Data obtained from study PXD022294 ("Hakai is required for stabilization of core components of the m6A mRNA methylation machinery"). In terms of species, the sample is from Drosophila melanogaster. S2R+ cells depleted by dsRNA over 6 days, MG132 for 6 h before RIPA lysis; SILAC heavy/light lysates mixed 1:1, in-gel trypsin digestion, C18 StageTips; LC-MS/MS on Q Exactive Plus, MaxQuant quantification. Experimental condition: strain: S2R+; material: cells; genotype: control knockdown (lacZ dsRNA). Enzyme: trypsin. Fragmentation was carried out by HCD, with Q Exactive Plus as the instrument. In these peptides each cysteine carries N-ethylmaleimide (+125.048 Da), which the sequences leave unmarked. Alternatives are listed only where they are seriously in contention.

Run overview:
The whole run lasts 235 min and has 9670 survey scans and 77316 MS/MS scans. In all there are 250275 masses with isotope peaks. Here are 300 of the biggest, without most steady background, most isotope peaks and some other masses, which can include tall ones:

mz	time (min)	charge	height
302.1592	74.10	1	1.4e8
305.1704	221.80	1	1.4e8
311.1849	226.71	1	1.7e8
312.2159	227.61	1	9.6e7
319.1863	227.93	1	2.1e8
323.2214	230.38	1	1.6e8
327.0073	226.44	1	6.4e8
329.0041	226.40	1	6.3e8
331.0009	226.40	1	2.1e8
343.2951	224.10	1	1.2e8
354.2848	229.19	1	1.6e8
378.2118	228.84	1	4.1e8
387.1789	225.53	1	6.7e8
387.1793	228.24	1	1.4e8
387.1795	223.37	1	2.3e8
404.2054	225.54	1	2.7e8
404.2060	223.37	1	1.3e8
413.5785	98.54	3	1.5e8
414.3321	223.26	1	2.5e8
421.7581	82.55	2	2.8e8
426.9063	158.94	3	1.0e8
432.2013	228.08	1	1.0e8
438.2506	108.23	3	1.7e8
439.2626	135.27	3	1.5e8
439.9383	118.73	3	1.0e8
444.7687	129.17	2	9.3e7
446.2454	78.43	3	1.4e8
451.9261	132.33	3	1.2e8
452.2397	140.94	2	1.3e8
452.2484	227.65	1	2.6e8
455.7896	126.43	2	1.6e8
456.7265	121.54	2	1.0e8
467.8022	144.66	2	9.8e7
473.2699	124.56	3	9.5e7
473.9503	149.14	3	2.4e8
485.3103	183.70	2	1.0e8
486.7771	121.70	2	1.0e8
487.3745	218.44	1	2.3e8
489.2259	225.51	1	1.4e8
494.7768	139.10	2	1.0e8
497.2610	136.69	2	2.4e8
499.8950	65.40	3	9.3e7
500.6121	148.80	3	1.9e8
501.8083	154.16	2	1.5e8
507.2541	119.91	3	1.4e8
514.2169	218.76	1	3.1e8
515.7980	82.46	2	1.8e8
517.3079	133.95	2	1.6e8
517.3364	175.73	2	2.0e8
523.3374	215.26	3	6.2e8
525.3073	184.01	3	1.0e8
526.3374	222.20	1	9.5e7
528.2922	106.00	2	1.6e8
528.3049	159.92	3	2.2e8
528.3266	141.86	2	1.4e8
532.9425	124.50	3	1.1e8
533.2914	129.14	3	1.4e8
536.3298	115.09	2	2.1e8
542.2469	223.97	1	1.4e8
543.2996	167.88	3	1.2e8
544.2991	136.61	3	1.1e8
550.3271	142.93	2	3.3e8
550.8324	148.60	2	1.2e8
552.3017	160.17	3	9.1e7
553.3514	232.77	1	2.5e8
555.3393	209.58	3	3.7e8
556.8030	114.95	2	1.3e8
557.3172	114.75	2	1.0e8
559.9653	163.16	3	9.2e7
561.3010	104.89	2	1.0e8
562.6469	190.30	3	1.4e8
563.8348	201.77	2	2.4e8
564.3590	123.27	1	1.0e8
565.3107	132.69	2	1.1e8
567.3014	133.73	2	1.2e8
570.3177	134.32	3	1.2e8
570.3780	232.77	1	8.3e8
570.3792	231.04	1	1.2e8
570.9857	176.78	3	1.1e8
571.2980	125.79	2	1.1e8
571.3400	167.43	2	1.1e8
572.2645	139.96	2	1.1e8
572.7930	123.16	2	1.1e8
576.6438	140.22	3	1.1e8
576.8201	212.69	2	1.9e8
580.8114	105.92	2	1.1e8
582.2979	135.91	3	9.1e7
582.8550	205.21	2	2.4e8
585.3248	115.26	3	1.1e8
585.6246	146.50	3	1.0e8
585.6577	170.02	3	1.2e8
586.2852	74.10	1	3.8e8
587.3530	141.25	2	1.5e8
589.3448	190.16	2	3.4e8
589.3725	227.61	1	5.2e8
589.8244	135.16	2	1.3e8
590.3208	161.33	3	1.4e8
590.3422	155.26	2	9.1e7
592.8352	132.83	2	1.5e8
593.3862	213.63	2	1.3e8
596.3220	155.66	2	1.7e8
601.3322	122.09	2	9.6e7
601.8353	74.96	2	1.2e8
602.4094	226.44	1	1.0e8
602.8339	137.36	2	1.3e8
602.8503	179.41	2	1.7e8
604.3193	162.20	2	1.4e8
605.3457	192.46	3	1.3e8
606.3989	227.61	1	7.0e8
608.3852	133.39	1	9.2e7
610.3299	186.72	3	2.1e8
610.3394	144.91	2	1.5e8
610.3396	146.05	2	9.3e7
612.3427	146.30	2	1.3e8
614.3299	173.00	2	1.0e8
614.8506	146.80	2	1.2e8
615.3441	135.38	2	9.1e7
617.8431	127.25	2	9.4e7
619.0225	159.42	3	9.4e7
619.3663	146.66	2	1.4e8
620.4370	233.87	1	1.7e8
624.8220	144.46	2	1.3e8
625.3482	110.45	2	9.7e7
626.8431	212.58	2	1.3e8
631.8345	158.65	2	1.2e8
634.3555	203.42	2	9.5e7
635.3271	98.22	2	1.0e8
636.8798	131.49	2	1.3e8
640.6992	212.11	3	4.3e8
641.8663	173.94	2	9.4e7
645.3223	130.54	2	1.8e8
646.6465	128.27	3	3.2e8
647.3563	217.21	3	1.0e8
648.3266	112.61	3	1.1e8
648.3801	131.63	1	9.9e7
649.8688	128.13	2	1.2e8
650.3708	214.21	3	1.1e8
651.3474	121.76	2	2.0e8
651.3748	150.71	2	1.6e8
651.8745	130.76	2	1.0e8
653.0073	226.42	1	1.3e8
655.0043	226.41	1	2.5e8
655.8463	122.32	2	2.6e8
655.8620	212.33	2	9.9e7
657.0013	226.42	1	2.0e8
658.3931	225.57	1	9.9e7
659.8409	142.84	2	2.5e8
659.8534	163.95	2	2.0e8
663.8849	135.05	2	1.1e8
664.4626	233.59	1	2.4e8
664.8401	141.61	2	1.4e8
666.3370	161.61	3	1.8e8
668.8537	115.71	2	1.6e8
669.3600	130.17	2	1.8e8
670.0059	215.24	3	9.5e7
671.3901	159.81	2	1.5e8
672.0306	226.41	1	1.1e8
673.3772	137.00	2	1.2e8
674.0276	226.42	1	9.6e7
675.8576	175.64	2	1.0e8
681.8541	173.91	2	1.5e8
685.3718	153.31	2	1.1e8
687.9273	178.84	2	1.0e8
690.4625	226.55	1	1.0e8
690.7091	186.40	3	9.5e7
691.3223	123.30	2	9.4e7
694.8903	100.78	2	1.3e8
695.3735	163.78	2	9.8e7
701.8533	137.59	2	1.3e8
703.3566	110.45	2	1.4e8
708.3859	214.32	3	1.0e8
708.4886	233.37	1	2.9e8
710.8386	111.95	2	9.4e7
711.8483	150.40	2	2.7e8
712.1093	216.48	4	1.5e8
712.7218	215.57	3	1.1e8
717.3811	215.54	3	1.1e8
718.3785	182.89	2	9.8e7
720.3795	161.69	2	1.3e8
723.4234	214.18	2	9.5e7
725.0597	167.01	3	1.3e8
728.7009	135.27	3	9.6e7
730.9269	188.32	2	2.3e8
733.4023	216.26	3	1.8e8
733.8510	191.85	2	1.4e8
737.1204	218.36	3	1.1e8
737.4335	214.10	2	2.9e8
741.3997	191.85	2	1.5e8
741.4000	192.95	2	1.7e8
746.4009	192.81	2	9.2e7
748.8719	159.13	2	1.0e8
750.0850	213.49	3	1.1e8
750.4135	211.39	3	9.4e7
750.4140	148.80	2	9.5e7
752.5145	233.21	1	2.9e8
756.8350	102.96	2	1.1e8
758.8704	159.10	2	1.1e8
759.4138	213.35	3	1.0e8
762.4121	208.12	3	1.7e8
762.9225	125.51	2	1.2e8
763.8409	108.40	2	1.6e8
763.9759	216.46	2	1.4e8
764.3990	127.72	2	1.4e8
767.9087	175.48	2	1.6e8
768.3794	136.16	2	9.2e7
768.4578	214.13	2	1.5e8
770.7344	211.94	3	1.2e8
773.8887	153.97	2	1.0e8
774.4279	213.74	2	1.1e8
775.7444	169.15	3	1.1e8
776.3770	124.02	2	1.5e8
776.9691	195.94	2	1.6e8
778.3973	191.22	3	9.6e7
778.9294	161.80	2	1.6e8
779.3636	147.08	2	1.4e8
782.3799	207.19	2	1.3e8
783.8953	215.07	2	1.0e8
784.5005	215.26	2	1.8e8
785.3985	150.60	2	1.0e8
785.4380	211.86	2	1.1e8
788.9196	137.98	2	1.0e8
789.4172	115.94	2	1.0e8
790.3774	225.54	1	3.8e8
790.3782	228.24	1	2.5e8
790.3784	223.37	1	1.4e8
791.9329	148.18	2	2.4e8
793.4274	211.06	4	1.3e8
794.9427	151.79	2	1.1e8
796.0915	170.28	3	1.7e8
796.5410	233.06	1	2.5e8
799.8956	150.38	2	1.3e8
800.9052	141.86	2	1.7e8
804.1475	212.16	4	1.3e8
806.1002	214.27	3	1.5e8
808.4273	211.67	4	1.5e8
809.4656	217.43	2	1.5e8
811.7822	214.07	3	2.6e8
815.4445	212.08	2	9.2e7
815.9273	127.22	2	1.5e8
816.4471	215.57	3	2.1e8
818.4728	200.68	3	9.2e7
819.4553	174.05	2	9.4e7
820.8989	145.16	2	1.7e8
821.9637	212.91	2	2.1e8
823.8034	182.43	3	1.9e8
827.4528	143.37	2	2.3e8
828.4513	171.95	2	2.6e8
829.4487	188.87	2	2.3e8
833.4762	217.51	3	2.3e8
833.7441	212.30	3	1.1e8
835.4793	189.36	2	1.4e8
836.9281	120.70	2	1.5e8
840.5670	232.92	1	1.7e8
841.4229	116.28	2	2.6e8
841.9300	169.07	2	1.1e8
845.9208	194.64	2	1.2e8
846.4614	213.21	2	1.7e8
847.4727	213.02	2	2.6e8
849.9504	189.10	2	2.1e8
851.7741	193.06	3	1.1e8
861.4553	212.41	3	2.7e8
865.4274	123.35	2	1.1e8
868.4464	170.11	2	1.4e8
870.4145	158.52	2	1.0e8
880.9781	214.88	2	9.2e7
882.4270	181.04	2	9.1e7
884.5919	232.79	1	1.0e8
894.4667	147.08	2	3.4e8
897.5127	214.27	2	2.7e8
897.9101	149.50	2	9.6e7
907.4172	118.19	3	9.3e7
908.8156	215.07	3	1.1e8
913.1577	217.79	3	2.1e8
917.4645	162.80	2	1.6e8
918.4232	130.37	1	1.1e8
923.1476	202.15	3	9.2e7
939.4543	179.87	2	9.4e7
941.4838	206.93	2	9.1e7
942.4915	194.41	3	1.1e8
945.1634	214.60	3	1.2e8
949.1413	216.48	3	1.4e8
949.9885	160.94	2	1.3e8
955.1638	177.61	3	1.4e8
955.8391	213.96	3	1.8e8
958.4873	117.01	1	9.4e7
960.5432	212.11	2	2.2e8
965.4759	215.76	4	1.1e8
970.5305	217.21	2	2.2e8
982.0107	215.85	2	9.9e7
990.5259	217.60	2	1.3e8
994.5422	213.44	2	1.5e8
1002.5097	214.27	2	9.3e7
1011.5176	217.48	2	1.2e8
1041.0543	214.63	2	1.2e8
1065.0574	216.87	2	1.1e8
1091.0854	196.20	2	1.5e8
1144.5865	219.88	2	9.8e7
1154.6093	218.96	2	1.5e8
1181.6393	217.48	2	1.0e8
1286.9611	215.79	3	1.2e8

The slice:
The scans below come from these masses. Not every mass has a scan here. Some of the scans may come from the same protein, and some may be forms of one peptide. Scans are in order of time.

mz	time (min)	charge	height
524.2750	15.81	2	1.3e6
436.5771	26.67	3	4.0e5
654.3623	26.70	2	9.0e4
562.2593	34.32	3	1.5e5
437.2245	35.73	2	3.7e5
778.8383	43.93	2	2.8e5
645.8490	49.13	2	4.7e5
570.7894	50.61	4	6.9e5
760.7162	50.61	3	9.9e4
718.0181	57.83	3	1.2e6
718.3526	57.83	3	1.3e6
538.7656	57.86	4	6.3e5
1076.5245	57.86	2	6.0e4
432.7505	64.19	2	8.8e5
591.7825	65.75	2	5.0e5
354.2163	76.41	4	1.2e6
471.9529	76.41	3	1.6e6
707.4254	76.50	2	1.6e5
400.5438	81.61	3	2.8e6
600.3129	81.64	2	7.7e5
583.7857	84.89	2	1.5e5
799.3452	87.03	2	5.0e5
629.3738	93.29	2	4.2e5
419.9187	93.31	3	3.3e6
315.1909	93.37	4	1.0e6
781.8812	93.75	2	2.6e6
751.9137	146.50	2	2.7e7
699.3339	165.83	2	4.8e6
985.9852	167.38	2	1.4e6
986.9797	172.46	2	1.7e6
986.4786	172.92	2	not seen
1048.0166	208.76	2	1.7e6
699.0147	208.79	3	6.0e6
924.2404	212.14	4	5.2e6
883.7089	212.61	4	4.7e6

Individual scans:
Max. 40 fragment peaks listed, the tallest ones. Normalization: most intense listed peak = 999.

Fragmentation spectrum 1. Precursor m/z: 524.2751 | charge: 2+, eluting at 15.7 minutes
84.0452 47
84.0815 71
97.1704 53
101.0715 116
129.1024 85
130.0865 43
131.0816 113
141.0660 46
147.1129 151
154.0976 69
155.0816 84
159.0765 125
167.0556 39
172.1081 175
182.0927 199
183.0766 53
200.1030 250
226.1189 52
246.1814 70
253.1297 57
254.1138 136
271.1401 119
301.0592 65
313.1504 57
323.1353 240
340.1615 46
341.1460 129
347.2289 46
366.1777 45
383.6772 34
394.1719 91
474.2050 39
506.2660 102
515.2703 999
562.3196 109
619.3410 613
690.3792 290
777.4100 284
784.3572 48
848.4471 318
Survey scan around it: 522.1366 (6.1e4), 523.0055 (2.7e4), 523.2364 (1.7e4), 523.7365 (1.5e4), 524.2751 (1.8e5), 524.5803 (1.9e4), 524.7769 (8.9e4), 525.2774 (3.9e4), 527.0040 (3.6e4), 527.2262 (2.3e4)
Assigned peaks: {"imm(Q-NH3)": 84.0452, "imm(K-NH3)": 84.0815, "a1+": 101.0715, "y1-H2O+": 129.1024, "y1-NH3+": 130.0865, "AS-CO internal": 131.0816, "AS-H2O internal": 141.0660, "y1+": 147.1129, "AS internal": 159.0765, "a2+": 172.1081, "b2-H2O+": 182.0927, "b2-NH3+": 183.0766, "b2+": 200.1030, "y2+": 246.1814, "b3-H2O+": 253.1297, "b3-NH3+": 254.1138, "b3+": 271.1401, "b4-H2O+": 340.1615, "b4-NH3+": 341.1460, "y3+": 347.2289, "p-H2O++": 515.2703, "y6+": 562.3196, "y7+": 619.3410, "y8+": 690.3792, "y9+": 777.4100, "b10-H2O+": 784.3572, "y10+": 848.4471}
Candidate sequences:
  QAASAGGSATVK [0.99]
Source protein: Trithorax group protein osa (osa, Q8IN94)

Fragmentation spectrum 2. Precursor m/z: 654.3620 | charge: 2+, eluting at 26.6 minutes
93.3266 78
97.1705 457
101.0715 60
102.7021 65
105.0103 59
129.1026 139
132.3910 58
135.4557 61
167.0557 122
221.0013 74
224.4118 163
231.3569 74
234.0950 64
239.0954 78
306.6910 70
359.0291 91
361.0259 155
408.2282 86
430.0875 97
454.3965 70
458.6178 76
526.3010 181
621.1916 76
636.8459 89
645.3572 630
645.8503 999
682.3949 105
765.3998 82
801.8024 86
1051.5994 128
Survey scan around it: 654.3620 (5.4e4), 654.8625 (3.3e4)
Assigned peaks: {"a1+": 101.0715, "y1-H2O+": 129.1026, "y6+": 526.3010, "p-H2O++": 645.3572, "p-NH3++": 645.8503, "y7+": 682.3949, "b6-NH3+": 765.3998, "y10+": 1051.5994}
Candidate sequences:
  QQQQLRPGPAGK [0.90]
Source protein: Trithorax group protein osa (osa, Q8IN94)

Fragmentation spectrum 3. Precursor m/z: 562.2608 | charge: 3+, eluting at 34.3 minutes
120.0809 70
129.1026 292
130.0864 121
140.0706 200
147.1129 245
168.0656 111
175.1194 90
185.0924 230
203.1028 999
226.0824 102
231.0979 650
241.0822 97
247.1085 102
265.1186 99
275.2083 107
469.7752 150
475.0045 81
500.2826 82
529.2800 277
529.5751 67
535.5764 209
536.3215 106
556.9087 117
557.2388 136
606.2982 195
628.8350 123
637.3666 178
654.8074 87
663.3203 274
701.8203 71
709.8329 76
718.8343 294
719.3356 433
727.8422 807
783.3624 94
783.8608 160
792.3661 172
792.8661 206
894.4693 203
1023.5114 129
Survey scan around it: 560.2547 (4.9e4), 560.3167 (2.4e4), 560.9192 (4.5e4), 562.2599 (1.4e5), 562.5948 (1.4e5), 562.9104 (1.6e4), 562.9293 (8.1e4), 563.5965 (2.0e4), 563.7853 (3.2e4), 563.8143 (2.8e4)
Assigned peaks: {"imm(F)": 120.0809, "y1-H2O+": 129.1026, "y1-NH3+": 130.0864, "y1+": 147.1129, "a2+": 203.1028, "b2+": 231.0979, "y2+": 275.2083, "y4+": 536.3215, "y10++": 606.2982, "y5+": 637.3666, "y11-NH3++": 654.8074, "y11++": 663.3203, "y12-H2O++": 718.8343, "y12-NH3++": 719.3356, "y12++": 727.8422, "y13-H2O++": 783.3624, "y13-H2O++ M+1": 783.8608, "y13++": 792.3661, "y13++ M+1": 792.8661, "y7+": 894.4693, "y8+": 1023.5114}
Candidate sequences:
  TEENSTEEQTFNKK [0.99]
Source protein: Trithorax group protein osa (osa, Q8IN94)

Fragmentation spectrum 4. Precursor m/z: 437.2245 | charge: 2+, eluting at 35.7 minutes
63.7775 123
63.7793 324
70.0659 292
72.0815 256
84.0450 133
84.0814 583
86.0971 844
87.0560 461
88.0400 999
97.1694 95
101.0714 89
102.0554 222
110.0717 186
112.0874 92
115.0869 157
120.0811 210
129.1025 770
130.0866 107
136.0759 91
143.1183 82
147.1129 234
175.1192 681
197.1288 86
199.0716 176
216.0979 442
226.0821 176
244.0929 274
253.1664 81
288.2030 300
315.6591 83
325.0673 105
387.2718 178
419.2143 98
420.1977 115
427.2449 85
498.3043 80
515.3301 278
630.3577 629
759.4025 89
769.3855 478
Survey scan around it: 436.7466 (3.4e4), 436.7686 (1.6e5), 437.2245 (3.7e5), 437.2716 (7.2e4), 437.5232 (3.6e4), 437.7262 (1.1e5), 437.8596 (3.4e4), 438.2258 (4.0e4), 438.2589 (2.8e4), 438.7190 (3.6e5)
Assigned peaks: {"imm(V)": 72.0815, "imm(E-H2O)": 84.0450, "imm(L/I)": 86.0971, "a1+": 87.0560, "imm(D)": 88.0400, "imm(Q)": 101.0714, "imm(E)": 102.0554, "imm(R-NH3)": 112.0874, "y1+": 175.1192, "a2+": 216.0979, "b2-H2O+": 226.0821, "b2+": 244.0929, "y2+": 288.2030, "y3+": 387.2718, "y4-NH3+": 498.3043, "y4+": 515.3301, "y5+": 630.3577, "y6+": 759.4025}
Candidate sequences:
  NEDQVLR [0.98]
Source protein: Trithorax group protein osa (osa, Q8IN94)

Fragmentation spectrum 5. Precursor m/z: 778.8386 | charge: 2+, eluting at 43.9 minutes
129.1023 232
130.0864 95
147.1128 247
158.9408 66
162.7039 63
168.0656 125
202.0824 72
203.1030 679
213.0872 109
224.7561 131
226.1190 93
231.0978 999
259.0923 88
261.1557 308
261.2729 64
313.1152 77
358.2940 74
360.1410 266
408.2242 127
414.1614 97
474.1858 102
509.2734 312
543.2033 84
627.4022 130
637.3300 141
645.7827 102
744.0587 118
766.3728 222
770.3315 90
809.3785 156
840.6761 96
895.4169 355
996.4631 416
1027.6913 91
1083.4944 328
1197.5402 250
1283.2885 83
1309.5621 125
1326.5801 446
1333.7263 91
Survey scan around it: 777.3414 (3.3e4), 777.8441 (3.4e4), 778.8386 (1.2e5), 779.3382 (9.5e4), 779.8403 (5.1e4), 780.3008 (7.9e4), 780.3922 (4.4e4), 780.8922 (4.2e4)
Compared with scan 3, this peptide measures about 128.10 Da lighter. The peaks in common include scan 3's b2+ and y1+. Moved by the same mass: scan 3's y4+ to 408.2242 (y3+ here), y5+ to 509.2734 (y4+ here), y7+ to 766.3728 (y6+ here), y8+ to 895.4169 (y7+ here).
Assigned peaks: {"y1-H2O+": 129.1023, "y1-NH3+": 130.0864, "y1+": 147.1128, "NS internal": 202.0824, "a2+": 203.1030, "b2-H2O+": 213.0872, "b2+": 231.0978, "EE internal": 259.0923, "y2+": 261.1557, "b3+": 360.1410, "y3+": 408.2242, "b4+": 474.1858, "y4+": 509.2734, "b5-H2O+": 543.2033, "y5+": 637.3300, "y6+": 766.3728, "p-NH3++": 770.3315, "y7+": 895.4169, "y8+": 996.4631, "y9+": 1083.4944, "y10+": 1197.5402, "y11-NH3+": 1309.5621, "y11+": 1326.5801}
Candidate sequences:
  TEENSTEEQTFNK [0.99]
Source protein: Trithorax group protein osa (osa, Q8IN94)

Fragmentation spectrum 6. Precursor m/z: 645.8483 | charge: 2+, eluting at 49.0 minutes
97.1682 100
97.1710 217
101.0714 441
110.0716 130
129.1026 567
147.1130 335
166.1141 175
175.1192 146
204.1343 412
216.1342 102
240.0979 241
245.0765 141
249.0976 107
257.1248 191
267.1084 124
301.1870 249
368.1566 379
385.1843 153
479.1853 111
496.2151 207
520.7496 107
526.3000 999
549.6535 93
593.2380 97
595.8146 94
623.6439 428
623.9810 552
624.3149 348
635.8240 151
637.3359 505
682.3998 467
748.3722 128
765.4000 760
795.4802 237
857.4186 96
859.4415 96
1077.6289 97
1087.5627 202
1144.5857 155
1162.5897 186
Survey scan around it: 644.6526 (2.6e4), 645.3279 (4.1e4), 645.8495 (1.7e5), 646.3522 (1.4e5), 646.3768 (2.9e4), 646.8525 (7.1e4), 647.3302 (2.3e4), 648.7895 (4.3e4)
Assigned peaks: {"imm(Q)": 101.0714, "y1-H2O+": 129.1026, "y1+": 147.1130, "y2+": 204.1343, "b2+": 240.0979, "QQ internal": 257.1248, "b3+": 368.1566, "QQQ internal": 385.1843, "b4-NH3+": 479.1853, "b4+": 496.2151, "y6+": 526.3000, "p-NH3++": 637.3359, "y7+": 682.3998, "b6-NH3+": 748.3722, "b6+": 765.4000, "y8+": 795.4802, "b10+": 1087.5627, "b11+": 1144.5857}
Candidate sequences:
  (pyro)-QQQQLRPGPAGK [0.99]
Source protein: Trithorax group protein osa (osa, Q8IN94)

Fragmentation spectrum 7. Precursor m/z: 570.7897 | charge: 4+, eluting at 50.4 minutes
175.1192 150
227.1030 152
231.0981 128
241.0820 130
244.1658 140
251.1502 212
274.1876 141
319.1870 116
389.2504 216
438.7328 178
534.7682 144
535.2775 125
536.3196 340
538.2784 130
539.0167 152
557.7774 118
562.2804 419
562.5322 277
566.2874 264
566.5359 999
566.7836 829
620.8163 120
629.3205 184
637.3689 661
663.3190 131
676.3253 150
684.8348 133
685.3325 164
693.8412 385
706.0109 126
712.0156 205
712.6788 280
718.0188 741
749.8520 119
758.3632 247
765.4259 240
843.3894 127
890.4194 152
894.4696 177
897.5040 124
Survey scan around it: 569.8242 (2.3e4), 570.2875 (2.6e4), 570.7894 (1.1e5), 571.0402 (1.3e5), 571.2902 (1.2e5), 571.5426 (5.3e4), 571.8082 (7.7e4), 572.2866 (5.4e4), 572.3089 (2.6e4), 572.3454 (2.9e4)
Against scan 3, the neutral mass is about 595.37 Da heavier. Shared peaks include that scan's y4+, y5+, y7+ and y11++.
Assigned peaks: {"PE internal": 227.1030, "TE internal": 231.0981, "y5++": 319.1870, "y3+": 389.2504, "y7-H2O++": 438.7328, "b9++": 535.2775, "y4+": 536.3196, "p-H2O++++": 566.2874, "p-NH3++++": 566.5359, "p-NH3++++ M+1": 566.7836, "b11++": 629.3205, "y5+": 637.3689, "y11++": 663.3190, "b12-H2O++": 684.8348, "b12-NH3++": 685.3325, "b12++": 693.8412, "b18+++": 712.0156, "y18+++": 718.0188, "b13-NH3++": 749.8520, "b13++": 758.3632, "y6+": 765.4259, "y7+": 894.4696}
Candidate sequences:
  KPEIKTEENSTEEQTFNKK [0.99]
Source protein: Trithorax group protein osa (osa, Q8IN94)

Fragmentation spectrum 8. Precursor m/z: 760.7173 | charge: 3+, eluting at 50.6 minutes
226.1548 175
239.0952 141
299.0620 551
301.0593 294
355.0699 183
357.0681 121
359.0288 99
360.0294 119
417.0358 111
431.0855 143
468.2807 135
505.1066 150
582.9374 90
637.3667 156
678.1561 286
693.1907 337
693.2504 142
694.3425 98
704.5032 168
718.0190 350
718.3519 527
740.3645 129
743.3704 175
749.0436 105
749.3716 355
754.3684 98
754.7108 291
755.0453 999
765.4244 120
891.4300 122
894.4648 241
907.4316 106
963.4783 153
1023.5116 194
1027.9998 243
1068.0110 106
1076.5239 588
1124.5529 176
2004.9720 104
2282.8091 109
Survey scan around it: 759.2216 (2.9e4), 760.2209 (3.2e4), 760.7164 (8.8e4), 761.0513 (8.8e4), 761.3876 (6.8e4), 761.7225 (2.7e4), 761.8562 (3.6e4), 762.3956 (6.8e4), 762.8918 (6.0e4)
Same neutral mass as scan 7, at another charge and at about the same time. Shared peaks include scan 7's y5+, y6+, y7+ and y18+++.
Assigned peaks: {"b2+": 226.1548, "b4+": 468.2807, "y5+": 637.3667, "y18+++": 718.0190, "y18+++ M+1": 718.3519, "p-H2O+++": 754.7108, "p-NH3+++": 755.0453, "y6+": 765.4244, "y7+": 894.4648, "y16++": 963.4783, "y8+": 1023.5116, "y17++": 1027.9998, "y18-NH3++": 1068.0110, "y18++": 1076.5239, "y9+": 1124.5529}
Candidate sequences:
  KPEIKTEENSTEEQTFNKK [0.99]
Source protein: Trithorax group protein osa (osa, Q8IN94)

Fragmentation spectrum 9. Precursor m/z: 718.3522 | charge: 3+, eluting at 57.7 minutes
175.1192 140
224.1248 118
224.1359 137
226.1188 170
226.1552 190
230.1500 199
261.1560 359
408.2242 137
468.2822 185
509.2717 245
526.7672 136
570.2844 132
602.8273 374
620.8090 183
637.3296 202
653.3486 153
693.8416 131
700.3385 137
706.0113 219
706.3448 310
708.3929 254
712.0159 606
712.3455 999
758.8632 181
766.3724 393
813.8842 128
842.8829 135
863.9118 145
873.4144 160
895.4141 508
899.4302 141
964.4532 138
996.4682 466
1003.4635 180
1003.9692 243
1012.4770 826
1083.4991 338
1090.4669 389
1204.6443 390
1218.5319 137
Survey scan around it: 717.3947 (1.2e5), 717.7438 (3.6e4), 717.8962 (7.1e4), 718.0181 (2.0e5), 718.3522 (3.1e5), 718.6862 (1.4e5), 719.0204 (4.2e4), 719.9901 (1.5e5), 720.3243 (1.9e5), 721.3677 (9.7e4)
Assigned peaks: {"b2+": 226.1552, "KT internal": 230.1500, "y2+": 261.1560, "y3+": 408.2242, "b4+": 468.2822, "y4+": 509.2717, "b9-NH3++": 526.7672, "b10-NH3++": 570.2844, "b11-NH3++": 620.8090, "y5+": 637.3296, "b12++": 693.8416, "p-H2O+++": 712.0159, "p-NH3+++": 712.3455, "y6+": 766.3724, "b14-NH3++": 813.8842, "y14++": 842.8829, "b15-H2O++": 863.9118, "y7+": 895.4141, "y15++": 899.4302, "y8+": 996.4682, "b17++": 1003.4635, "y17-NH3++": 1003.9692, "y17++": 1012.4770, "y9+": 1083.4991}
Candidate sequences:
  KPEIKTEENSTEEQTFNK isolated at M+1 [0.99]
Source protein: Trithorax group protein osa (osa, Q8IN94)

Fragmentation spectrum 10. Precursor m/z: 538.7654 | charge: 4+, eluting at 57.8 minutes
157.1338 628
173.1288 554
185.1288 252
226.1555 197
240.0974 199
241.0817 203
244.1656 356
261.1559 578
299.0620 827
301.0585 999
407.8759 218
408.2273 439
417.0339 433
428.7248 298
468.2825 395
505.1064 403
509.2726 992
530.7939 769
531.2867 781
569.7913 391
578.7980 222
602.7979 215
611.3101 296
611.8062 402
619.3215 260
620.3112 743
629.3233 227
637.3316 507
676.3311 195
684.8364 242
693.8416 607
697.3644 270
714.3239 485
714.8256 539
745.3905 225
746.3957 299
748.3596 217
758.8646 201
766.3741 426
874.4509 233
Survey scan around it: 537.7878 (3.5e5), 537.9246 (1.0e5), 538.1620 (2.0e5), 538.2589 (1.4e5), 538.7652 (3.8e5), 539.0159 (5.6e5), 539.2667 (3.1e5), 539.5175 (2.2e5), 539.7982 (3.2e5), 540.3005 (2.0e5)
Against scan 7, the neutral mass is about 128.10 Da lighter. Shared peaks include that scan's b11++ and b12++. Shifted by that mass: scan 7's y3+ to 261.1559 (y2+ here), y4+ to 408.2273 (y3+ here), y5+ to 509.2726 (y4+ here), y6+ to 637.3316 (y5+ here), y7+ to 766.3741 (y6+ here).
Assigned peaks: {"b2+": 226.1555, "y2+": 261.1559, "y3+": 408.2273, "b4+": 468.2825, "y4+": 509.2726, "b10-H2O++": 569.7913, "b10++": 578.7980, "y5-H2O+": 619.3215, "y5-NH3+": 620.3112, "b11++": 629.3233, "y5+": 637.3316, "b12-H2O++": 684.8364, "b12++": 693.8416, "y6-H2O+": 748.3596, "y6+": 766.3741}
Candidate sequences:
  KPEIKTEENSTEEQTFNK [0.99]
Source protein: Trithorax group protein osa (osa, Q8IN94)

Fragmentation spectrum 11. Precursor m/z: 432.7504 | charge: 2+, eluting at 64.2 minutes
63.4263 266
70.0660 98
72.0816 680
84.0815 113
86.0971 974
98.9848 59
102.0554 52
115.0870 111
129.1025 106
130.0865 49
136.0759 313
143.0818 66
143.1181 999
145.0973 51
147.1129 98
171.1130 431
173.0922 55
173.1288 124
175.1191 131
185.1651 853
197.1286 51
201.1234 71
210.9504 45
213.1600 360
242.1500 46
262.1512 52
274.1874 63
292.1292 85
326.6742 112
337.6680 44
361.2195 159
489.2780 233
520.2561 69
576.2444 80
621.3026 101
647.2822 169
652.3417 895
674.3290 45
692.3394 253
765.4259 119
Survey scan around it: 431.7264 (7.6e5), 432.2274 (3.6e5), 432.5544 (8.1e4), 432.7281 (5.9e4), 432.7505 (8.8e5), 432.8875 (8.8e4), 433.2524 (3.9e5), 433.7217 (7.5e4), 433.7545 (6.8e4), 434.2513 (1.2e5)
Assigned peaks: {"imm(V)": 72.0816, "imm(L/I)": 86.0971, "imm(Y)": 136.0759, "y1+": 175.1191, "a2+": 185.1651, "b2+": 213.1600, "y2+": 262.1512, "YQ internal": 292.1292, "y5++": 326.6742, "y3+": 361.2195, "y4+": 489.2780, "y5+": 652.3417, "y6+": 765.4259}
Candidate sequences:
  VLYQVSR [0.99]
Source protein: Trithorax group protein osa (osa, Q8IN94)

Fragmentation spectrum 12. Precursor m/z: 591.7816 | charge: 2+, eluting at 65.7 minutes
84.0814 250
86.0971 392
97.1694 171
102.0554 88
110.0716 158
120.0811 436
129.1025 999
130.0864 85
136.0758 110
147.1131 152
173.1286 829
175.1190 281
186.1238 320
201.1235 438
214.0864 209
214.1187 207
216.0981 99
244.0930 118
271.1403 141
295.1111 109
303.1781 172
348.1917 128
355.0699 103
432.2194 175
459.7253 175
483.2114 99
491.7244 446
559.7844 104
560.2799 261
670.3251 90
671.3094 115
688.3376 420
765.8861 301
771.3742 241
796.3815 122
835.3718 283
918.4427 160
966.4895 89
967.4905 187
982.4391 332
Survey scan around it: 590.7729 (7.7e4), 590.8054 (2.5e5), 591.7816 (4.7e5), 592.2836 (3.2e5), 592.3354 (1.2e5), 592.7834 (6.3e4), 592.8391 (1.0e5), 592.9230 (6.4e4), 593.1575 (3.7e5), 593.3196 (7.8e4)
Assigned peaks: {"imm(L/I)": 86.0971, "imm(E)": 102.0554, "imm(F)": 120.0811, "a2+": 173.1286, "y1+": 175.1190, "b2+": 201.1235, "FM(ox) internal": 295.1111, "y2+": 303.1781, "b3+": 348.1917, "y3+": 432.2194, "y7-CH4SO++": 459.7253, "y7-NH3++": 483.2114, "y7++": 491.7244, "p-CH4SO++": 559.7844, "y4+": 560.2799, "y5-H2O+": 670.3251, "y5-NH3+": 671.3094, "y5+": 688.3376, "y6-CH4SO+": 771.3742, "y6+": 835.3718, "y7-CH4SO+": 918.4427, "y7+": 982.4391}
Candidate sequences:
  SLFM(ox)QQEQR [0.99]
Source protein: Trithorax group protein osa (osa, Q8IN94)

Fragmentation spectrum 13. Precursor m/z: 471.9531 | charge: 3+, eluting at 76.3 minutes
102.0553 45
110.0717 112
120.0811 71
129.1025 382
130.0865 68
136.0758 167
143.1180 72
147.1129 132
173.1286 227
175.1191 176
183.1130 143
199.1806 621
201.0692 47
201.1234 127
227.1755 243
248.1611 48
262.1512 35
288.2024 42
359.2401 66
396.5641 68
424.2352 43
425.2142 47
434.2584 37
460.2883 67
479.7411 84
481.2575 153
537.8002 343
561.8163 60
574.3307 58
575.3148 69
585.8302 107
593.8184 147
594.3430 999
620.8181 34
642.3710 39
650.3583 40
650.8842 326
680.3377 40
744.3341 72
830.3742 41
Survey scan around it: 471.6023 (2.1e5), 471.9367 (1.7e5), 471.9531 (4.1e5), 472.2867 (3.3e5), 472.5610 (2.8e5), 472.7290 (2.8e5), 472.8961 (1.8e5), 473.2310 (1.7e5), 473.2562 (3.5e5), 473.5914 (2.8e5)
Assigned peaks: {"imm(E)": 102.0553, "imm(H)": 110.0717, "y1+": 175.1191, "a2+": 199.1806, "b2+": 227.1755, "y9+++": 396.5641, "y6++": 424.2352, "y10+++": 434.2584, "y7++": 481.2575, "y8++": 537.8002, "y9-NH3++": 585.8302, "y9++": 594.3430, "y10-NH3++": 642.3710, "y10++": 650.8842}
Candidate sequences:
  LLLLNHEHLRR [0.99]
Source protein: Trithorax group protein osa (osa, Q8IN94)

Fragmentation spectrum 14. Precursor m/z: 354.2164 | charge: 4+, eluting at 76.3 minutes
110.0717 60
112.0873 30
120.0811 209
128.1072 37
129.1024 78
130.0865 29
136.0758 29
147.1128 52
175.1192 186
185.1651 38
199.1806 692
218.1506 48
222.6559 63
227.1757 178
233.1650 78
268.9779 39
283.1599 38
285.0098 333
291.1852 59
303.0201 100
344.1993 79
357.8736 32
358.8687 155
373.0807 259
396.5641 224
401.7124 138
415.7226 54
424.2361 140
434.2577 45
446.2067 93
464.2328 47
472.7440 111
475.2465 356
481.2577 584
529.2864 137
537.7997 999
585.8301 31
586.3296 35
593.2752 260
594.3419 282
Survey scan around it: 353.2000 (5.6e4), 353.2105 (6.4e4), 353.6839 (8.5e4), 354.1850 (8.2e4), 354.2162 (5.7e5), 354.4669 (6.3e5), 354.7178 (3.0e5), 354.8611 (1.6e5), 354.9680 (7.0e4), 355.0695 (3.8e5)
Same neutral mass as scan 13, in a different charge state and at about the same time. Shared peaks include that scan's b2+, y1+, y6++, y7++, y8++, y9++, y9+++ and y10+++.
Assigned peaks: {"imm(H)": 110.0717, "imm(R-NH3)": 112.0873, "y1+": 175.1192, "a2+": 199.1806, "y3++": 222.6559, "b2+": 227.1757, "y6+++": 283.1599, "y4++": 291.1852, "y8+++": 358.8687, "y9+++": 396.5641, "y6-NH3++": 415.7226, "y6++": 424.2361, "y10+++": 434.2577, "y7-NH3++": 472.7440, "y7++": 481.2577, "y8-NH3++": 529.2864, "y8++": 537.7997, "y9-NH3++": 585.8301, "y9-NH3++ M+1": 586.3296, "y9++": 594.3419}
Candidate sequences:
  LLLLNHEHLRR [0.99]
Source protein: Trithorax group protein osa (osa, Q8IN94)

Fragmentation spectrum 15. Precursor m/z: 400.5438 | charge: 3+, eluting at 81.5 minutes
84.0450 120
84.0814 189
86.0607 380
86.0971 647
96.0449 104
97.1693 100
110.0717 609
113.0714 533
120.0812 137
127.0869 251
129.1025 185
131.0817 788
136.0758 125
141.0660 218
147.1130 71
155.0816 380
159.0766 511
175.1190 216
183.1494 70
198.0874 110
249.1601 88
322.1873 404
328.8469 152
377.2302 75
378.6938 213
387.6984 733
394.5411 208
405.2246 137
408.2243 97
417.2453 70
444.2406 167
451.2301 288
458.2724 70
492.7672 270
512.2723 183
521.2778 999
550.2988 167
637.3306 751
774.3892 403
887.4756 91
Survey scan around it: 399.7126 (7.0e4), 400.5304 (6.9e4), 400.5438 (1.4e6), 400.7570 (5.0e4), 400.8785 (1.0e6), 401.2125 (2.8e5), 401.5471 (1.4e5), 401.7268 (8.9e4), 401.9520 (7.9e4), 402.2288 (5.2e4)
Assigned peaks: {"imm(E-H2O)": 84.0450, "imm(L/I)": 86.0971, "imm(H)": 110.0717, "imm(F)": 120.0812, "GP-CO internal": 127.0869, "a2+": 131.0817, "b2-H2O+": 141.0660, "GP internal": 155.0816, "b2+": 159.0766, "y1+": 175.1190, "b3-H2O+": 198.0874, "y2+": 322.1873, "y8+++": 328.8469, "y6-H2O++": 378.6938, "y6++": 387.6984, "p-H2O+++": 394.5411, "GPIH internal": 405.2246, "b5-H2O+": 408.2243, "y7++": 444.2406, "y3+": 451.2301, "y8++": 492.7672, "y9-H2O++": 512.2723, "y9++": 521.2778, "y4+": 550.2988, "y5+": 637.3306, "y6+": 774.3892, "y7+": 887.4756}
Candidate sequences:
  GTGPIHSVEFR [0.99]
Source protein: Trithorax group protein osa (osa, Q8IN94)

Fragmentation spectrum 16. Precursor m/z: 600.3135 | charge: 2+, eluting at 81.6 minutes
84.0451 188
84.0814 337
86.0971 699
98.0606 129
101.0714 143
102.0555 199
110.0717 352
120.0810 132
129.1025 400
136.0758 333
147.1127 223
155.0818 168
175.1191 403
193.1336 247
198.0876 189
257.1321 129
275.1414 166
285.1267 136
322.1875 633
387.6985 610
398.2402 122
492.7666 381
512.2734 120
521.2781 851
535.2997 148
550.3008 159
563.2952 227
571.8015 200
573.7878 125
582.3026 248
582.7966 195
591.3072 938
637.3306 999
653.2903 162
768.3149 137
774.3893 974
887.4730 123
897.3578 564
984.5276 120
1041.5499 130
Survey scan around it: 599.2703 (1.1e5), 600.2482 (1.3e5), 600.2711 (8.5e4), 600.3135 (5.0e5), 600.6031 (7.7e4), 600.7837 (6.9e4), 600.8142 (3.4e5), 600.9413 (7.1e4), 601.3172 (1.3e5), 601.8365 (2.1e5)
Same neutral mass as scan 15, in a different charge state and at about the same time. Shared peaks include scan 15's y2+, y4+, y5+, y6+, y6++, y7+, y8++ and y9++.
Assigned peaks: {"imm(E-H2O)": 84.0451, "imm(L/I)": 86.0971, "imm(E)": 102.0555, "imm(H)": 110.0717, "imm(F)": 120.0810, "GP internal": 155.0818, "y1+": 175.1191, "b3-H2O+": 198.0876, "y2+": 322.1875, "y6++": 387.6985, "y8++": 492.7666, "y9-H2O++": 512.2734, "y9++": 521.2781, "a6+": 535.2997, "y4+": 550.3008, "b6+": 563.2952, "y10++": 571.8015, "p-H2O++": 591.3072, "y5+": 637.3306, "y6+": 774.3893, "y7+": 887.4730, "y8+": 984.5276, "y9+": 1041.5499}
Candidate sequences:
  GTGPIHSVEFR [0.99]
Source protein: Trithorax group protein osa (osa, Q8IN94)

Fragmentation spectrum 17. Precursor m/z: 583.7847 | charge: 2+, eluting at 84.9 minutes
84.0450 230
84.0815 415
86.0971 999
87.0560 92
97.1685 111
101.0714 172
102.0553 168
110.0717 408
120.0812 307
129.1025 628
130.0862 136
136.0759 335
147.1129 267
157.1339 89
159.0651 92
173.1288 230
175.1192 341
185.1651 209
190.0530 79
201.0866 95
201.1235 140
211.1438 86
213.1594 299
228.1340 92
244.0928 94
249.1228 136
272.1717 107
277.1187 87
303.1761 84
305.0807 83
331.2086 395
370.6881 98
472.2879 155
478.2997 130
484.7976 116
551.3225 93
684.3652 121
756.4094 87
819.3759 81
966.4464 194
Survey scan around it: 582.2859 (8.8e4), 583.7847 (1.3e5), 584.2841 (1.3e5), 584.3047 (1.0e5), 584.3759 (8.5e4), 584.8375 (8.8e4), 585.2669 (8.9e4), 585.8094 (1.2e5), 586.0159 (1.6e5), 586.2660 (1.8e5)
Relative to scan 12, this peptide measures about 15.99 Da lighter. Recurring here: that scan's b2+, y1+ and y2+. Moved by the same mass: that scan's y6+ to 819.3759, y7+ to 966.4464.
Assigned peaks: {"imm(E-H2O)": 84.0450, "imm(L/I)": 86.0971, "imm(Q)": 101.0714, "imm(E)": 102.0553, "imm(F)": 120.0812, "a2+": 173.1288, "y1+": 175.1192, "b2+": 201.1235, "y2+": 303.1761, "y6+": 819.3759, "y7+": 966.4464}
Candidate sequences:
  SLFMQQEQR [0.98]
Source protein: Trithorax group protein osa (osa, Q8IN94)

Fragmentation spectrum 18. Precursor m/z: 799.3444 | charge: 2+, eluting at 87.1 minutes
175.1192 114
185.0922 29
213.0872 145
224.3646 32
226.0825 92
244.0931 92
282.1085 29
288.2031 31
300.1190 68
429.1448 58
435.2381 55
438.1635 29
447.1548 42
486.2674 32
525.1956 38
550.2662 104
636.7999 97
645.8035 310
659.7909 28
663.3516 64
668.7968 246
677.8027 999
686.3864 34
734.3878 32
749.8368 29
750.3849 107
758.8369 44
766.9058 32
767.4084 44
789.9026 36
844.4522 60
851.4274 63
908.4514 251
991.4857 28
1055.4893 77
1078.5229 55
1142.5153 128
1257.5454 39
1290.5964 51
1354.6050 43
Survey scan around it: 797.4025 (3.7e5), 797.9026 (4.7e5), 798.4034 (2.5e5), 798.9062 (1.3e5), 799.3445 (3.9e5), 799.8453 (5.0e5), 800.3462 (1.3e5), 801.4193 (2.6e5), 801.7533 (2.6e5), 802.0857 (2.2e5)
Assigned peaks: {"y1+": 175.1192, "PD-CO internal": 185.0922, "PD internal": 213.0872, "b2-H2O+": 226.0825, "b2+": 244.0931, "PDS-H2O internal": 282.1085, "y2+": 288.2031, "PDS internal": 300.1190, "y3+": 435.2381, "b4-H2O+": 438.1635, "PDSM(ox) internal": 447.1548, "y4-CH4SO+": 486.2674, "b5-H2O+": 525.1956, "y4+": 550.2662, "y12-CH4SO++": 645.8035, "y5+": 663.3516, "y12-H2O++": 668.7968, "y12++": 677.8027, "y6-CH4SO+": 686.3864, "y6+": 750.3849, "y8-CH4SO+": 844.4522, "y7+": 851.4274, "y8+": 908.4514, "y9-CH4SO+": 991.4857, "y9+": 1055.4893, "y10-CH4SO+": 1078.5229, "y10+": 1142.5153, "y11+": 1257.5454, "y12-CH4SO+": 1290.5964, "y12+": 1354.6050}
Candidate sequences:
  ENPDSM(ox)GTSLDM(ox)LR [0.99]
Source protein: Trithorax group protein osa (osa, Q8IN94)

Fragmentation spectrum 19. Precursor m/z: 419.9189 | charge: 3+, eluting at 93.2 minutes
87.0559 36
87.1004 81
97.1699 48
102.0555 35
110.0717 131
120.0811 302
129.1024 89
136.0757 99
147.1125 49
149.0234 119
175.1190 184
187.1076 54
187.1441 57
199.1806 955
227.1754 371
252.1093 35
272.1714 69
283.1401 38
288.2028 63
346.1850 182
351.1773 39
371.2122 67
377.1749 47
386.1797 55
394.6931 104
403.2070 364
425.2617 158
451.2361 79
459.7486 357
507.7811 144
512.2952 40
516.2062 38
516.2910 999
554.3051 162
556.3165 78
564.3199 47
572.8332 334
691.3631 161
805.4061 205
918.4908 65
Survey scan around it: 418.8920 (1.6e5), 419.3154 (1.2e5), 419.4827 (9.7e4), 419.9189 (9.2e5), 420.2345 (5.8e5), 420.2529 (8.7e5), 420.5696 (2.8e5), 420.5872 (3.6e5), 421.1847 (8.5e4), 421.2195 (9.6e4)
Compared with scan 14, this peptide measures about 156.10 Da lighter. Recurring here: that scan's b2+ and y1+. Moved by the same mass, divided by the ion's charge: that scan's y6++ to 346.1850 (y5++ here), y7++ to 403.2070 (y6++ here), y8++ to 459.7486 (y7++ here), y9++ to 516.2910 (y8++ here).
Assigned peaks: {"imm(N)": 87.0559, "imm(E)": 102.0555, "imm(H)": 110.0717, "y1+": 175.1190, "a2+": 199.1806, "b2+": 227.1754, "NH internal": 252.1093, "y2+": 288.2028, "y5++": 346.1850, "y6-NH3++": 394.6931, "y6++": 403.2070, "y3+": 425.2617, "y7-NH3++": 451.2361, "y7++": 459.7486, "y8-NH3++": 507.7811, "y8++": 516.2910, "y4+": 554.3051, "y9-NH3++": 564.3199, "y9++": 572.8332, "y5+": 691.3631, "y6+": 805.4061, "y7+": 918.4908}
Candidate sequences:
  LLLLNHEHLR [0.99]
Source protein: Trithorax group protein osa (osa, Q8IN94)

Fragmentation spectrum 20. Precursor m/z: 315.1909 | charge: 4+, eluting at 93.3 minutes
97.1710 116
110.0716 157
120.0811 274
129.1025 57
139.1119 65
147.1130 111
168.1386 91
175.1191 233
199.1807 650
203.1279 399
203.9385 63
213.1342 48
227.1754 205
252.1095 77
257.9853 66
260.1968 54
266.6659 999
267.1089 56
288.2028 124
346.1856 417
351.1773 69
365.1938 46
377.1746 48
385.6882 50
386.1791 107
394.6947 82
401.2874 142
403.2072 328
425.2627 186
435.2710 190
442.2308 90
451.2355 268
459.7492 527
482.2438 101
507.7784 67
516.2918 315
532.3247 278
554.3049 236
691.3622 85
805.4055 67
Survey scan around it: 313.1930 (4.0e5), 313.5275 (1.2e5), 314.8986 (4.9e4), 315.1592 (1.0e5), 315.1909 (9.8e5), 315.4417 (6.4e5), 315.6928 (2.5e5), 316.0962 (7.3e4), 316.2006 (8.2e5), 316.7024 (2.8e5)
The same neutral mass as scan 19, at another charge and at about the same time. Recurring here: scan 19's y3+, y4+, y5+, y5++, y6+, y6++, y7++ and y8++.
Assigned peaks: {"imm(H)": 110.0716, "y1+": 175.1191, "a2+": 199.1807, "y3++": 213.1342, "b2+": 227.1754, "NH internal": 252.1095, "HE internal": 267.1089, "y2+": 288.2028, "y5++": 346.1856, "LNH internal": 365.1938, "y6-NH3++": 394.6947, "y6++": 403.2072, "y3+": 425.2627, "y7-NH3++": 451.2355, "y7++": 459.7492, "y8-NH3++": 507.7784, "y8++": 516.2918, "y4+": 554.3049, "y5+": 691.3622, "y6+": 805.4055}
Candidate sequences:
  LLLLNHEHLR [0.99]
Source protein: Trithorax group protein osa (osa, Q8IN94)

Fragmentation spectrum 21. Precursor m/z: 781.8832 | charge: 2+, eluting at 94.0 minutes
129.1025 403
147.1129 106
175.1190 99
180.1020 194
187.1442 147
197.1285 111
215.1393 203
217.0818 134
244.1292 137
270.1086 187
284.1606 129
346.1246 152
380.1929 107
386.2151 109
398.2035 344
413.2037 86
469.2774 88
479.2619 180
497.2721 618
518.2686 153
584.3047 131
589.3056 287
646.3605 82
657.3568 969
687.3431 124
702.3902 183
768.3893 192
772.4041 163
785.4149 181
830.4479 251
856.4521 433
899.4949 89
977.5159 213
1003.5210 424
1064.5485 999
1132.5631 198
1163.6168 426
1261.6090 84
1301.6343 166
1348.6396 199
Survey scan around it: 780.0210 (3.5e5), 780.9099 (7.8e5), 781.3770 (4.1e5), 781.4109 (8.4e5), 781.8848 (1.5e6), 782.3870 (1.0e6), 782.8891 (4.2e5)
Assigned peaks: {"y1-H2O+": 129.1025, "y1+": 147.1129, "a2+": 187.1442, "b2-H2O+": 197.1285, "b2+": 215.1393, "b3-H2O+": 284.1606, "SEE internal": 346.1246, "b4-H2O+": 413.2037, "y6+": 657.3568, "y7-NH3+": 768.3893, "y7+": 785.4149, "y8+": 856.4521, "y9+": 1003.5210, "y10+": 1132.5631, "y11+": 1261.6090, "y12+": 1348.6396}
Candidate sequences:
  LTSEEFAQPNAEVK [0.90]
Source protein: Trithorax group protein osa (osa, Q8IN94)
Likely co-fragmented peptide: IM(ox)SDAEIVAETPGGR (2+), giving y1+ 175.1190, y4+ 386.2151, y7+ 687.3431, y9+ 899.4949, y13+ 1301.6343

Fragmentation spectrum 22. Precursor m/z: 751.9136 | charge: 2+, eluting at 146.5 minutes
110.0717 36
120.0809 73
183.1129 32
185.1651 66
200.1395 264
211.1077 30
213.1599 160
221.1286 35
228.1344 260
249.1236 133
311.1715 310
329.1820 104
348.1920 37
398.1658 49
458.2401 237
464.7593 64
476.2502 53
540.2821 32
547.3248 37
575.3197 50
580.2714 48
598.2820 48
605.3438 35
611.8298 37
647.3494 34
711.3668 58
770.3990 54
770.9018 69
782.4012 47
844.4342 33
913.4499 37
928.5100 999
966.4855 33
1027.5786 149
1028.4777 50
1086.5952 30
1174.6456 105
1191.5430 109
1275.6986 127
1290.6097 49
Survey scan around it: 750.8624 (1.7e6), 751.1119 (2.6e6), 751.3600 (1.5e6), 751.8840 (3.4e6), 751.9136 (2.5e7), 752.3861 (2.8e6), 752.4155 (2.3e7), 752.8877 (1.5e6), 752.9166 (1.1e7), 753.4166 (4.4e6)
Assigned peaks: {"imm(F)": 120.0809, "a2+": 200.1395, "b2-NH3+": 211.1077, "TF-CO internal": 221.1286, "b2+": 228.1344, "TF internal": 249.1236, "b3-H2O+": 311.1715, "b3+": 329.1820, "TFV internal": 348.1920, "PGNE internal": 398.1658, "b4-H2O+": 458.2401, "y9++": 464.7593, "b4+": 476.2502, "a5+": 547.3248, "b5+": 575.3197, "PGNETV internal": 598.2820, "y9+": 928.5100, "y10+": 1027.5786, "y11+": 1174.6456, "y12+": 1275.6986}
Candidate sequences:
  NLTFVPGNETVLAK [0.90]
Source protein: Trithorax group protein osa (osa, Q8IN94)
Likely co-fragmented peptide: VLVYDFQYNSVR (2+), giving b2+ 213.1599, y7+ 913.4499, y8+ 1028.4777, y9+ 1191.5430, y10+ 1290.6097

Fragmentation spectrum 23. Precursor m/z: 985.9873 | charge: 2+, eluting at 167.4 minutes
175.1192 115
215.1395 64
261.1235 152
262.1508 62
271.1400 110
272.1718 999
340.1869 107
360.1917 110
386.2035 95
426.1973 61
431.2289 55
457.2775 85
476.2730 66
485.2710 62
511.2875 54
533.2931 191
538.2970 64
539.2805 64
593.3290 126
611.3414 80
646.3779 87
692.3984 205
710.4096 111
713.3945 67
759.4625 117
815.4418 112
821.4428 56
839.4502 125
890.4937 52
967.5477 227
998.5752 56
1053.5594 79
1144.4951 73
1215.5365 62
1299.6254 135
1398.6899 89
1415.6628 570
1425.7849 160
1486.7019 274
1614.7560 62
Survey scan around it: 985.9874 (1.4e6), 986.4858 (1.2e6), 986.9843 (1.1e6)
Assigned peaks: {"y1+": 175.1192, "b2+": 215.1395, "NGV internal": 271.1400, "y2+": 272.1718, "b4+": 386.2035, "a5+": 457.2775, "b5+": 485.2710, "b6-H2O+": 538.2970, "b6-NH3+": 539.2805, "y7+": 815.4418, "y12+": 1415.6628, "y13+": 1486.7019}
Candidate sequences:
  LTNGVAPCSSTPAIFDPR [0.90]
Source protein: Trithorax group protein osa (osa, Q8IN94)

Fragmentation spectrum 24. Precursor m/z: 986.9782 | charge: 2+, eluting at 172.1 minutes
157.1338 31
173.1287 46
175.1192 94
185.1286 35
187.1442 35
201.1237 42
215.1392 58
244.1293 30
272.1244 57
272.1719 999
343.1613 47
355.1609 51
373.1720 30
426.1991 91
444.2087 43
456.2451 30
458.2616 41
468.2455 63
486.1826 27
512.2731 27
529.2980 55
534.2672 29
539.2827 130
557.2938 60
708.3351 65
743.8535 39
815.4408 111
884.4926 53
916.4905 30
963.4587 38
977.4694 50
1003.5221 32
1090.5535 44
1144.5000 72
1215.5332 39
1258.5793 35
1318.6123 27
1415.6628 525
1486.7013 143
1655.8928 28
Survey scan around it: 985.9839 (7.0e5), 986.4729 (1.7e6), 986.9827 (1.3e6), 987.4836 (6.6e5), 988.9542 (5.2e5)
Assigned peaks: {"AI-CO internal": 157.1338, "y1+": 175.1192, "AI internal": 185.1286, "a2+": 187.1442, "b2+": 215.1392, "N(deam)GV internal": 272.1244, "y2+": 272.1719, "N(deam)GVA internal": 343.1613, "TN(deam)GV internal": 373.1720, "b5-H2O+": 468.2455, "a6+": 529.2980, "y4+": 534.2672, "b6-H2O+": 539.2827, "b6+": 557.2938, "y12++": 708.3351, "y13++": 743.8535, "y7+": 815.4408, "y8+": 916.4905, "p-H2O++": 977.4694, "y9+": 1003.5221, "y10+": 1090.5535, "y11+": 1318.6123, "y12+": 1415.6628, "y13+": 1486.7013}
Candidate sequences:
  LTN(deam)GVAPCSSTPAIFDPR isolated at M+1 [0.90]
Source protein: Trithorax group protein osa (osa, Q8IN94)

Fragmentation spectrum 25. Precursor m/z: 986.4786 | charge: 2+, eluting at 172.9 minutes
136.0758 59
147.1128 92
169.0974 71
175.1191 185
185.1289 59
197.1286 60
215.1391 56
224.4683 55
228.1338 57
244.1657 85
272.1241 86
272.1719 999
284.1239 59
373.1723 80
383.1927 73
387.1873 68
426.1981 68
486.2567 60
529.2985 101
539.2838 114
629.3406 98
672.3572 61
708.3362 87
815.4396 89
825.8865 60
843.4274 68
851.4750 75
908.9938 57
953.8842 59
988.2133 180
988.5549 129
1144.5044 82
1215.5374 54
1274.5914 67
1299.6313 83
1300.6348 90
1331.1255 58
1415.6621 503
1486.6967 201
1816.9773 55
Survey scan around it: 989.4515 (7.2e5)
Compared with scan 23, the neutral mass is about 0.98 Da heavier. The peaks in common include scan 23's b2+, y1+, y2+, y7+, y12+ and y13+. Moved by the same mass: scan 23's b4+ to 387.1873, b5+ to 486.2567.
Assigned peaks: {"AP internal": 169.0974, "y1+": 175.1191, "AI internal": 185.1289, "b2-H2O+": 197.1286, "b2+": 215.1391, "GVA internal": 228.1338, "N(deam)GV internal": 272.1241, "y2+": 272.1719, "TN(deam)GV internal": 373.1723, "b4+": 387.1873, "b5+": 486.2567, "b6-H2O+": 539.2838, "y5-H2O+": 629.3406, "y12++": 708.3362, "y7+": 815.4396, "y12+": 1415.6621, "y13+": 1486.6967}
Candidate sequences:
  LTN(deam)GVAPCSSTPAIFDPR [0.90]
Source protein: Trithorax group protein osa (osa, Q8IN94)

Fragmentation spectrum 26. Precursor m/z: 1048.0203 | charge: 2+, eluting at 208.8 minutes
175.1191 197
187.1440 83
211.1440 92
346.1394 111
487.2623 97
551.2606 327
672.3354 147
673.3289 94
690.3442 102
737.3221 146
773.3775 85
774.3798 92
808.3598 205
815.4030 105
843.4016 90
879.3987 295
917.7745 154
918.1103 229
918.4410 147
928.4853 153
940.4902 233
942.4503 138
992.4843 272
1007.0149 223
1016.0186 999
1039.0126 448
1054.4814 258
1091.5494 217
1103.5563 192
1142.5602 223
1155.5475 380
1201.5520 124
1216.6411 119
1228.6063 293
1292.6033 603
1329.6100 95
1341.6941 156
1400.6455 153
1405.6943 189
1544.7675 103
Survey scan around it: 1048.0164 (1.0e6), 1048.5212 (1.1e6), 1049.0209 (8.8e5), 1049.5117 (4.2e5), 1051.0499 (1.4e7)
Assigned peaks: {"y1+": 175.1191, "b3-H2O+": 346.1394, "y5-CH4SO+": 487.2623, "y5+": 551.2606, "b6-H2O+": 672.3354, "b6-NH3+": 673.3289, "b6+": 690.3442, "y7+": 737.3221, "y8+": 808.3598, "y9-CH4SO+": 815.4030, "b16-NH3++": 843.4016, "y9+": 879.3987, "y10-CH4SO+": 928.4853, "b8+": 940.4902, "y10+": 992.4843, "p-CH4SO++": 1016.0186, "p-H2O++": 1039.0126, "y11-CH4SO+": 1091.5494, "b9+": 1103.5563, "y11+": 1155.5475, "b10+": 1216.6411, "y12-CH4SO+": 1228.6063, "y12+": 1292.6033, "b12-NH3+": 1341.6941, "y13+": 1405.6943, "b14+": 1544.7675}
Candidate sequences:
  EFSVNLLHYLAAADSAM(ox)AR [0.99]
Source protein: Trithorax group protein osa (osa, Q8IN94)

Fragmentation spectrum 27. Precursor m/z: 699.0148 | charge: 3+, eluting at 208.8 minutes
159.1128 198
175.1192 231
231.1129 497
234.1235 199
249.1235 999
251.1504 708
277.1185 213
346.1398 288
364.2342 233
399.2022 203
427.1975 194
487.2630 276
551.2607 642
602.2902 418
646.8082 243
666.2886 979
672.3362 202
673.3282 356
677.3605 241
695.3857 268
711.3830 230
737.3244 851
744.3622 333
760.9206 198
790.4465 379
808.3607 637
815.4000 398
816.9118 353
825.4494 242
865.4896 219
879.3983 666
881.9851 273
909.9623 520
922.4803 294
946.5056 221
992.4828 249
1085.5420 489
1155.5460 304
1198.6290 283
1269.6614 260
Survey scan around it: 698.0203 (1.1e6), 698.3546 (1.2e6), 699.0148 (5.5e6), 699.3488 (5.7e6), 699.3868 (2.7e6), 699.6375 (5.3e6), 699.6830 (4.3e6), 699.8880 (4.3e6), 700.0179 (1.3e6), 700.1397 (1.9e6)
Same neutral mass as scan 26, at another charge and at about the same time. Shared peaks include scan 26's y1+, y5+, y7+, y8+, y9+, y10+ and y11+.
Assigned peaks: {"y1+": 175.1192, "a2+": 249.1235, "LH internal": 251.1504, "b2+": 277.1185, "b3-H2O+": 346.1398, "LLH internal": 364.2342, "y5-CH4SO+": 487.2630, "y5+": 551.2607, "y6-CH4SO+": 602.2902, "y12++": 646.8082, "y6+": 666.2886, "b6-H2O+": 672.3362, "y7-CH4SO+": 673.3282, "y7+": 737.3244, "y8-CH4SO+": 744.3622, "y8+": 808.3607, "y9-CH4SO+": 815.4000, "y15++": 816.9118, "y9+": 879.3983, "y17++": 909.9623, "b8-H2O+": 922.4803, "y10+": 992.4828, "b9-H2O+": 1085.5420, "y11+": 1155.5460, "b10-H2O+": 1198.6290, "b11-H2O+": 1269.6614}
Candidate sequences:
  EFSVNLLHYLAAADSAM(ox)AR [0.99]
Source protein: Trithorax group protein osa (osa, Q8IN94)

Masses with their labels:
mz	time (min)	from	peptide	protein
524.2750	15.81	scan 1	QAASAGGSATVK	osa
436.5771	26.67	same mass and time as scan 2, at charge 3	QQQQLRPGPAGK	osa
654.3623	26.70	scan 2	QQQQLRPGPAGK	osa
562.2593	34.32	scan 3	TEENSTEEQTFNKK	osa
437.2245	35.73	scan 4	NEDQVLR	osa
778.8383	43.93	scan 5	TEENSTEEQTFNK	osa
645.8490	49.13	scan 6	(pyro)-QQQQLRPGPAGK	osa
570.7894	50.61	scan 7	KPEIKTEENSTEEQTFNKK	osa
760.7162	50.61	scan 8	KPEIKTEENSTEEQTFNKK	osa
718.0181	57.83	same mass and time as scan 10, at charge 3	KPEIKTEENSTEEQTFNK	osa
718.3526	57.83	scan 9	KPEIKTEENSTEEQTFNK isolated at M+1	osa
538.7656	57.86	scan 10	KPEIKTEENSTEEQTFNK	osa
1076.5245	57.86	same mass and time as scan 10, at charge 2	KPEIKTEENSTEEQTFNK	osa
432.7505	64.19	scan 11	VLYQVSR	osa
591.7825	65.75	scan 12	SLFM(ox)QQEQR	osa
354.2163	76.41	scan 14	LLLLNHEHLRR	osa
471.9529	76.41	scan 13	LLLLNHEHLRR	osa
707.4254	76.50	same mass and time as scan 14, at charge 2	LLLLNHEHLRR	osa
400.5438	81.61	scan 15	GTGPIHSVEFR	osa
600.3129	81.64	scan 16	GTGPIHSVEFR	osa
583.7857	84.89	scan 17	SLFMQQEQR	osa
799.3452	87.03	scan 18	ENPDSM(ox)GTSLDM(ox)LR	osa
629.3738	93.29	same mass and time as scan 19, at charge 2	LLLLNHEHLR	osa
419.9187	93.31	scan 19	LLLLNHEHLR	osa
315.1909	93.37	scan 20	LLLLNHEHLR	osa
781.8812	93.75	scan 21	LTSEEFAQPNAEVK	osa
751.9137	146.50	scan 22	NLTFVPGNETVLAK	osa
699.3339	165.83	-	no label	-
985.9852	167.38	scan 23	LTNGVAPCSSTPAIFDPR	osa
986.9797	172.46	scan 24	LTN(deam)GVAPCSSTPAIFDPR isolated at M+1	osa
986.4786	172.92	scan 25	LTN(deam)GVAPCSSTPAIFDPR	osa
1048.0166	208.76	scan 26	EFSVNLLHYLAAADSAM(ox)AR	osa
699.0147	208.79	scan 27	EFSVNLLHYLAAADSAM(ox)AR	osa
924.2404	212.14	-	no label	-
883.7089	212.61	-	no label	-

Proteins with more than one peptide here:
- Scans 1, 2, 3, 4, 5, 6, 7, 8, 9, 10, 11, 12, 13, 14, 15, 16, 17, 18, 19, 20, 21, 22, 23, 24, 25, 26 and 27: 17 peptides of Trithorax group protein osa (osa, Q8IN94). These scans cover residues 2058-2076, 2098-2111, 2135-2152, 2205-2218, 2229-2239, 2377-2402, 2439-2452, 2469-2477, 2498-2515 and 2521-2544 of its 2716 residues.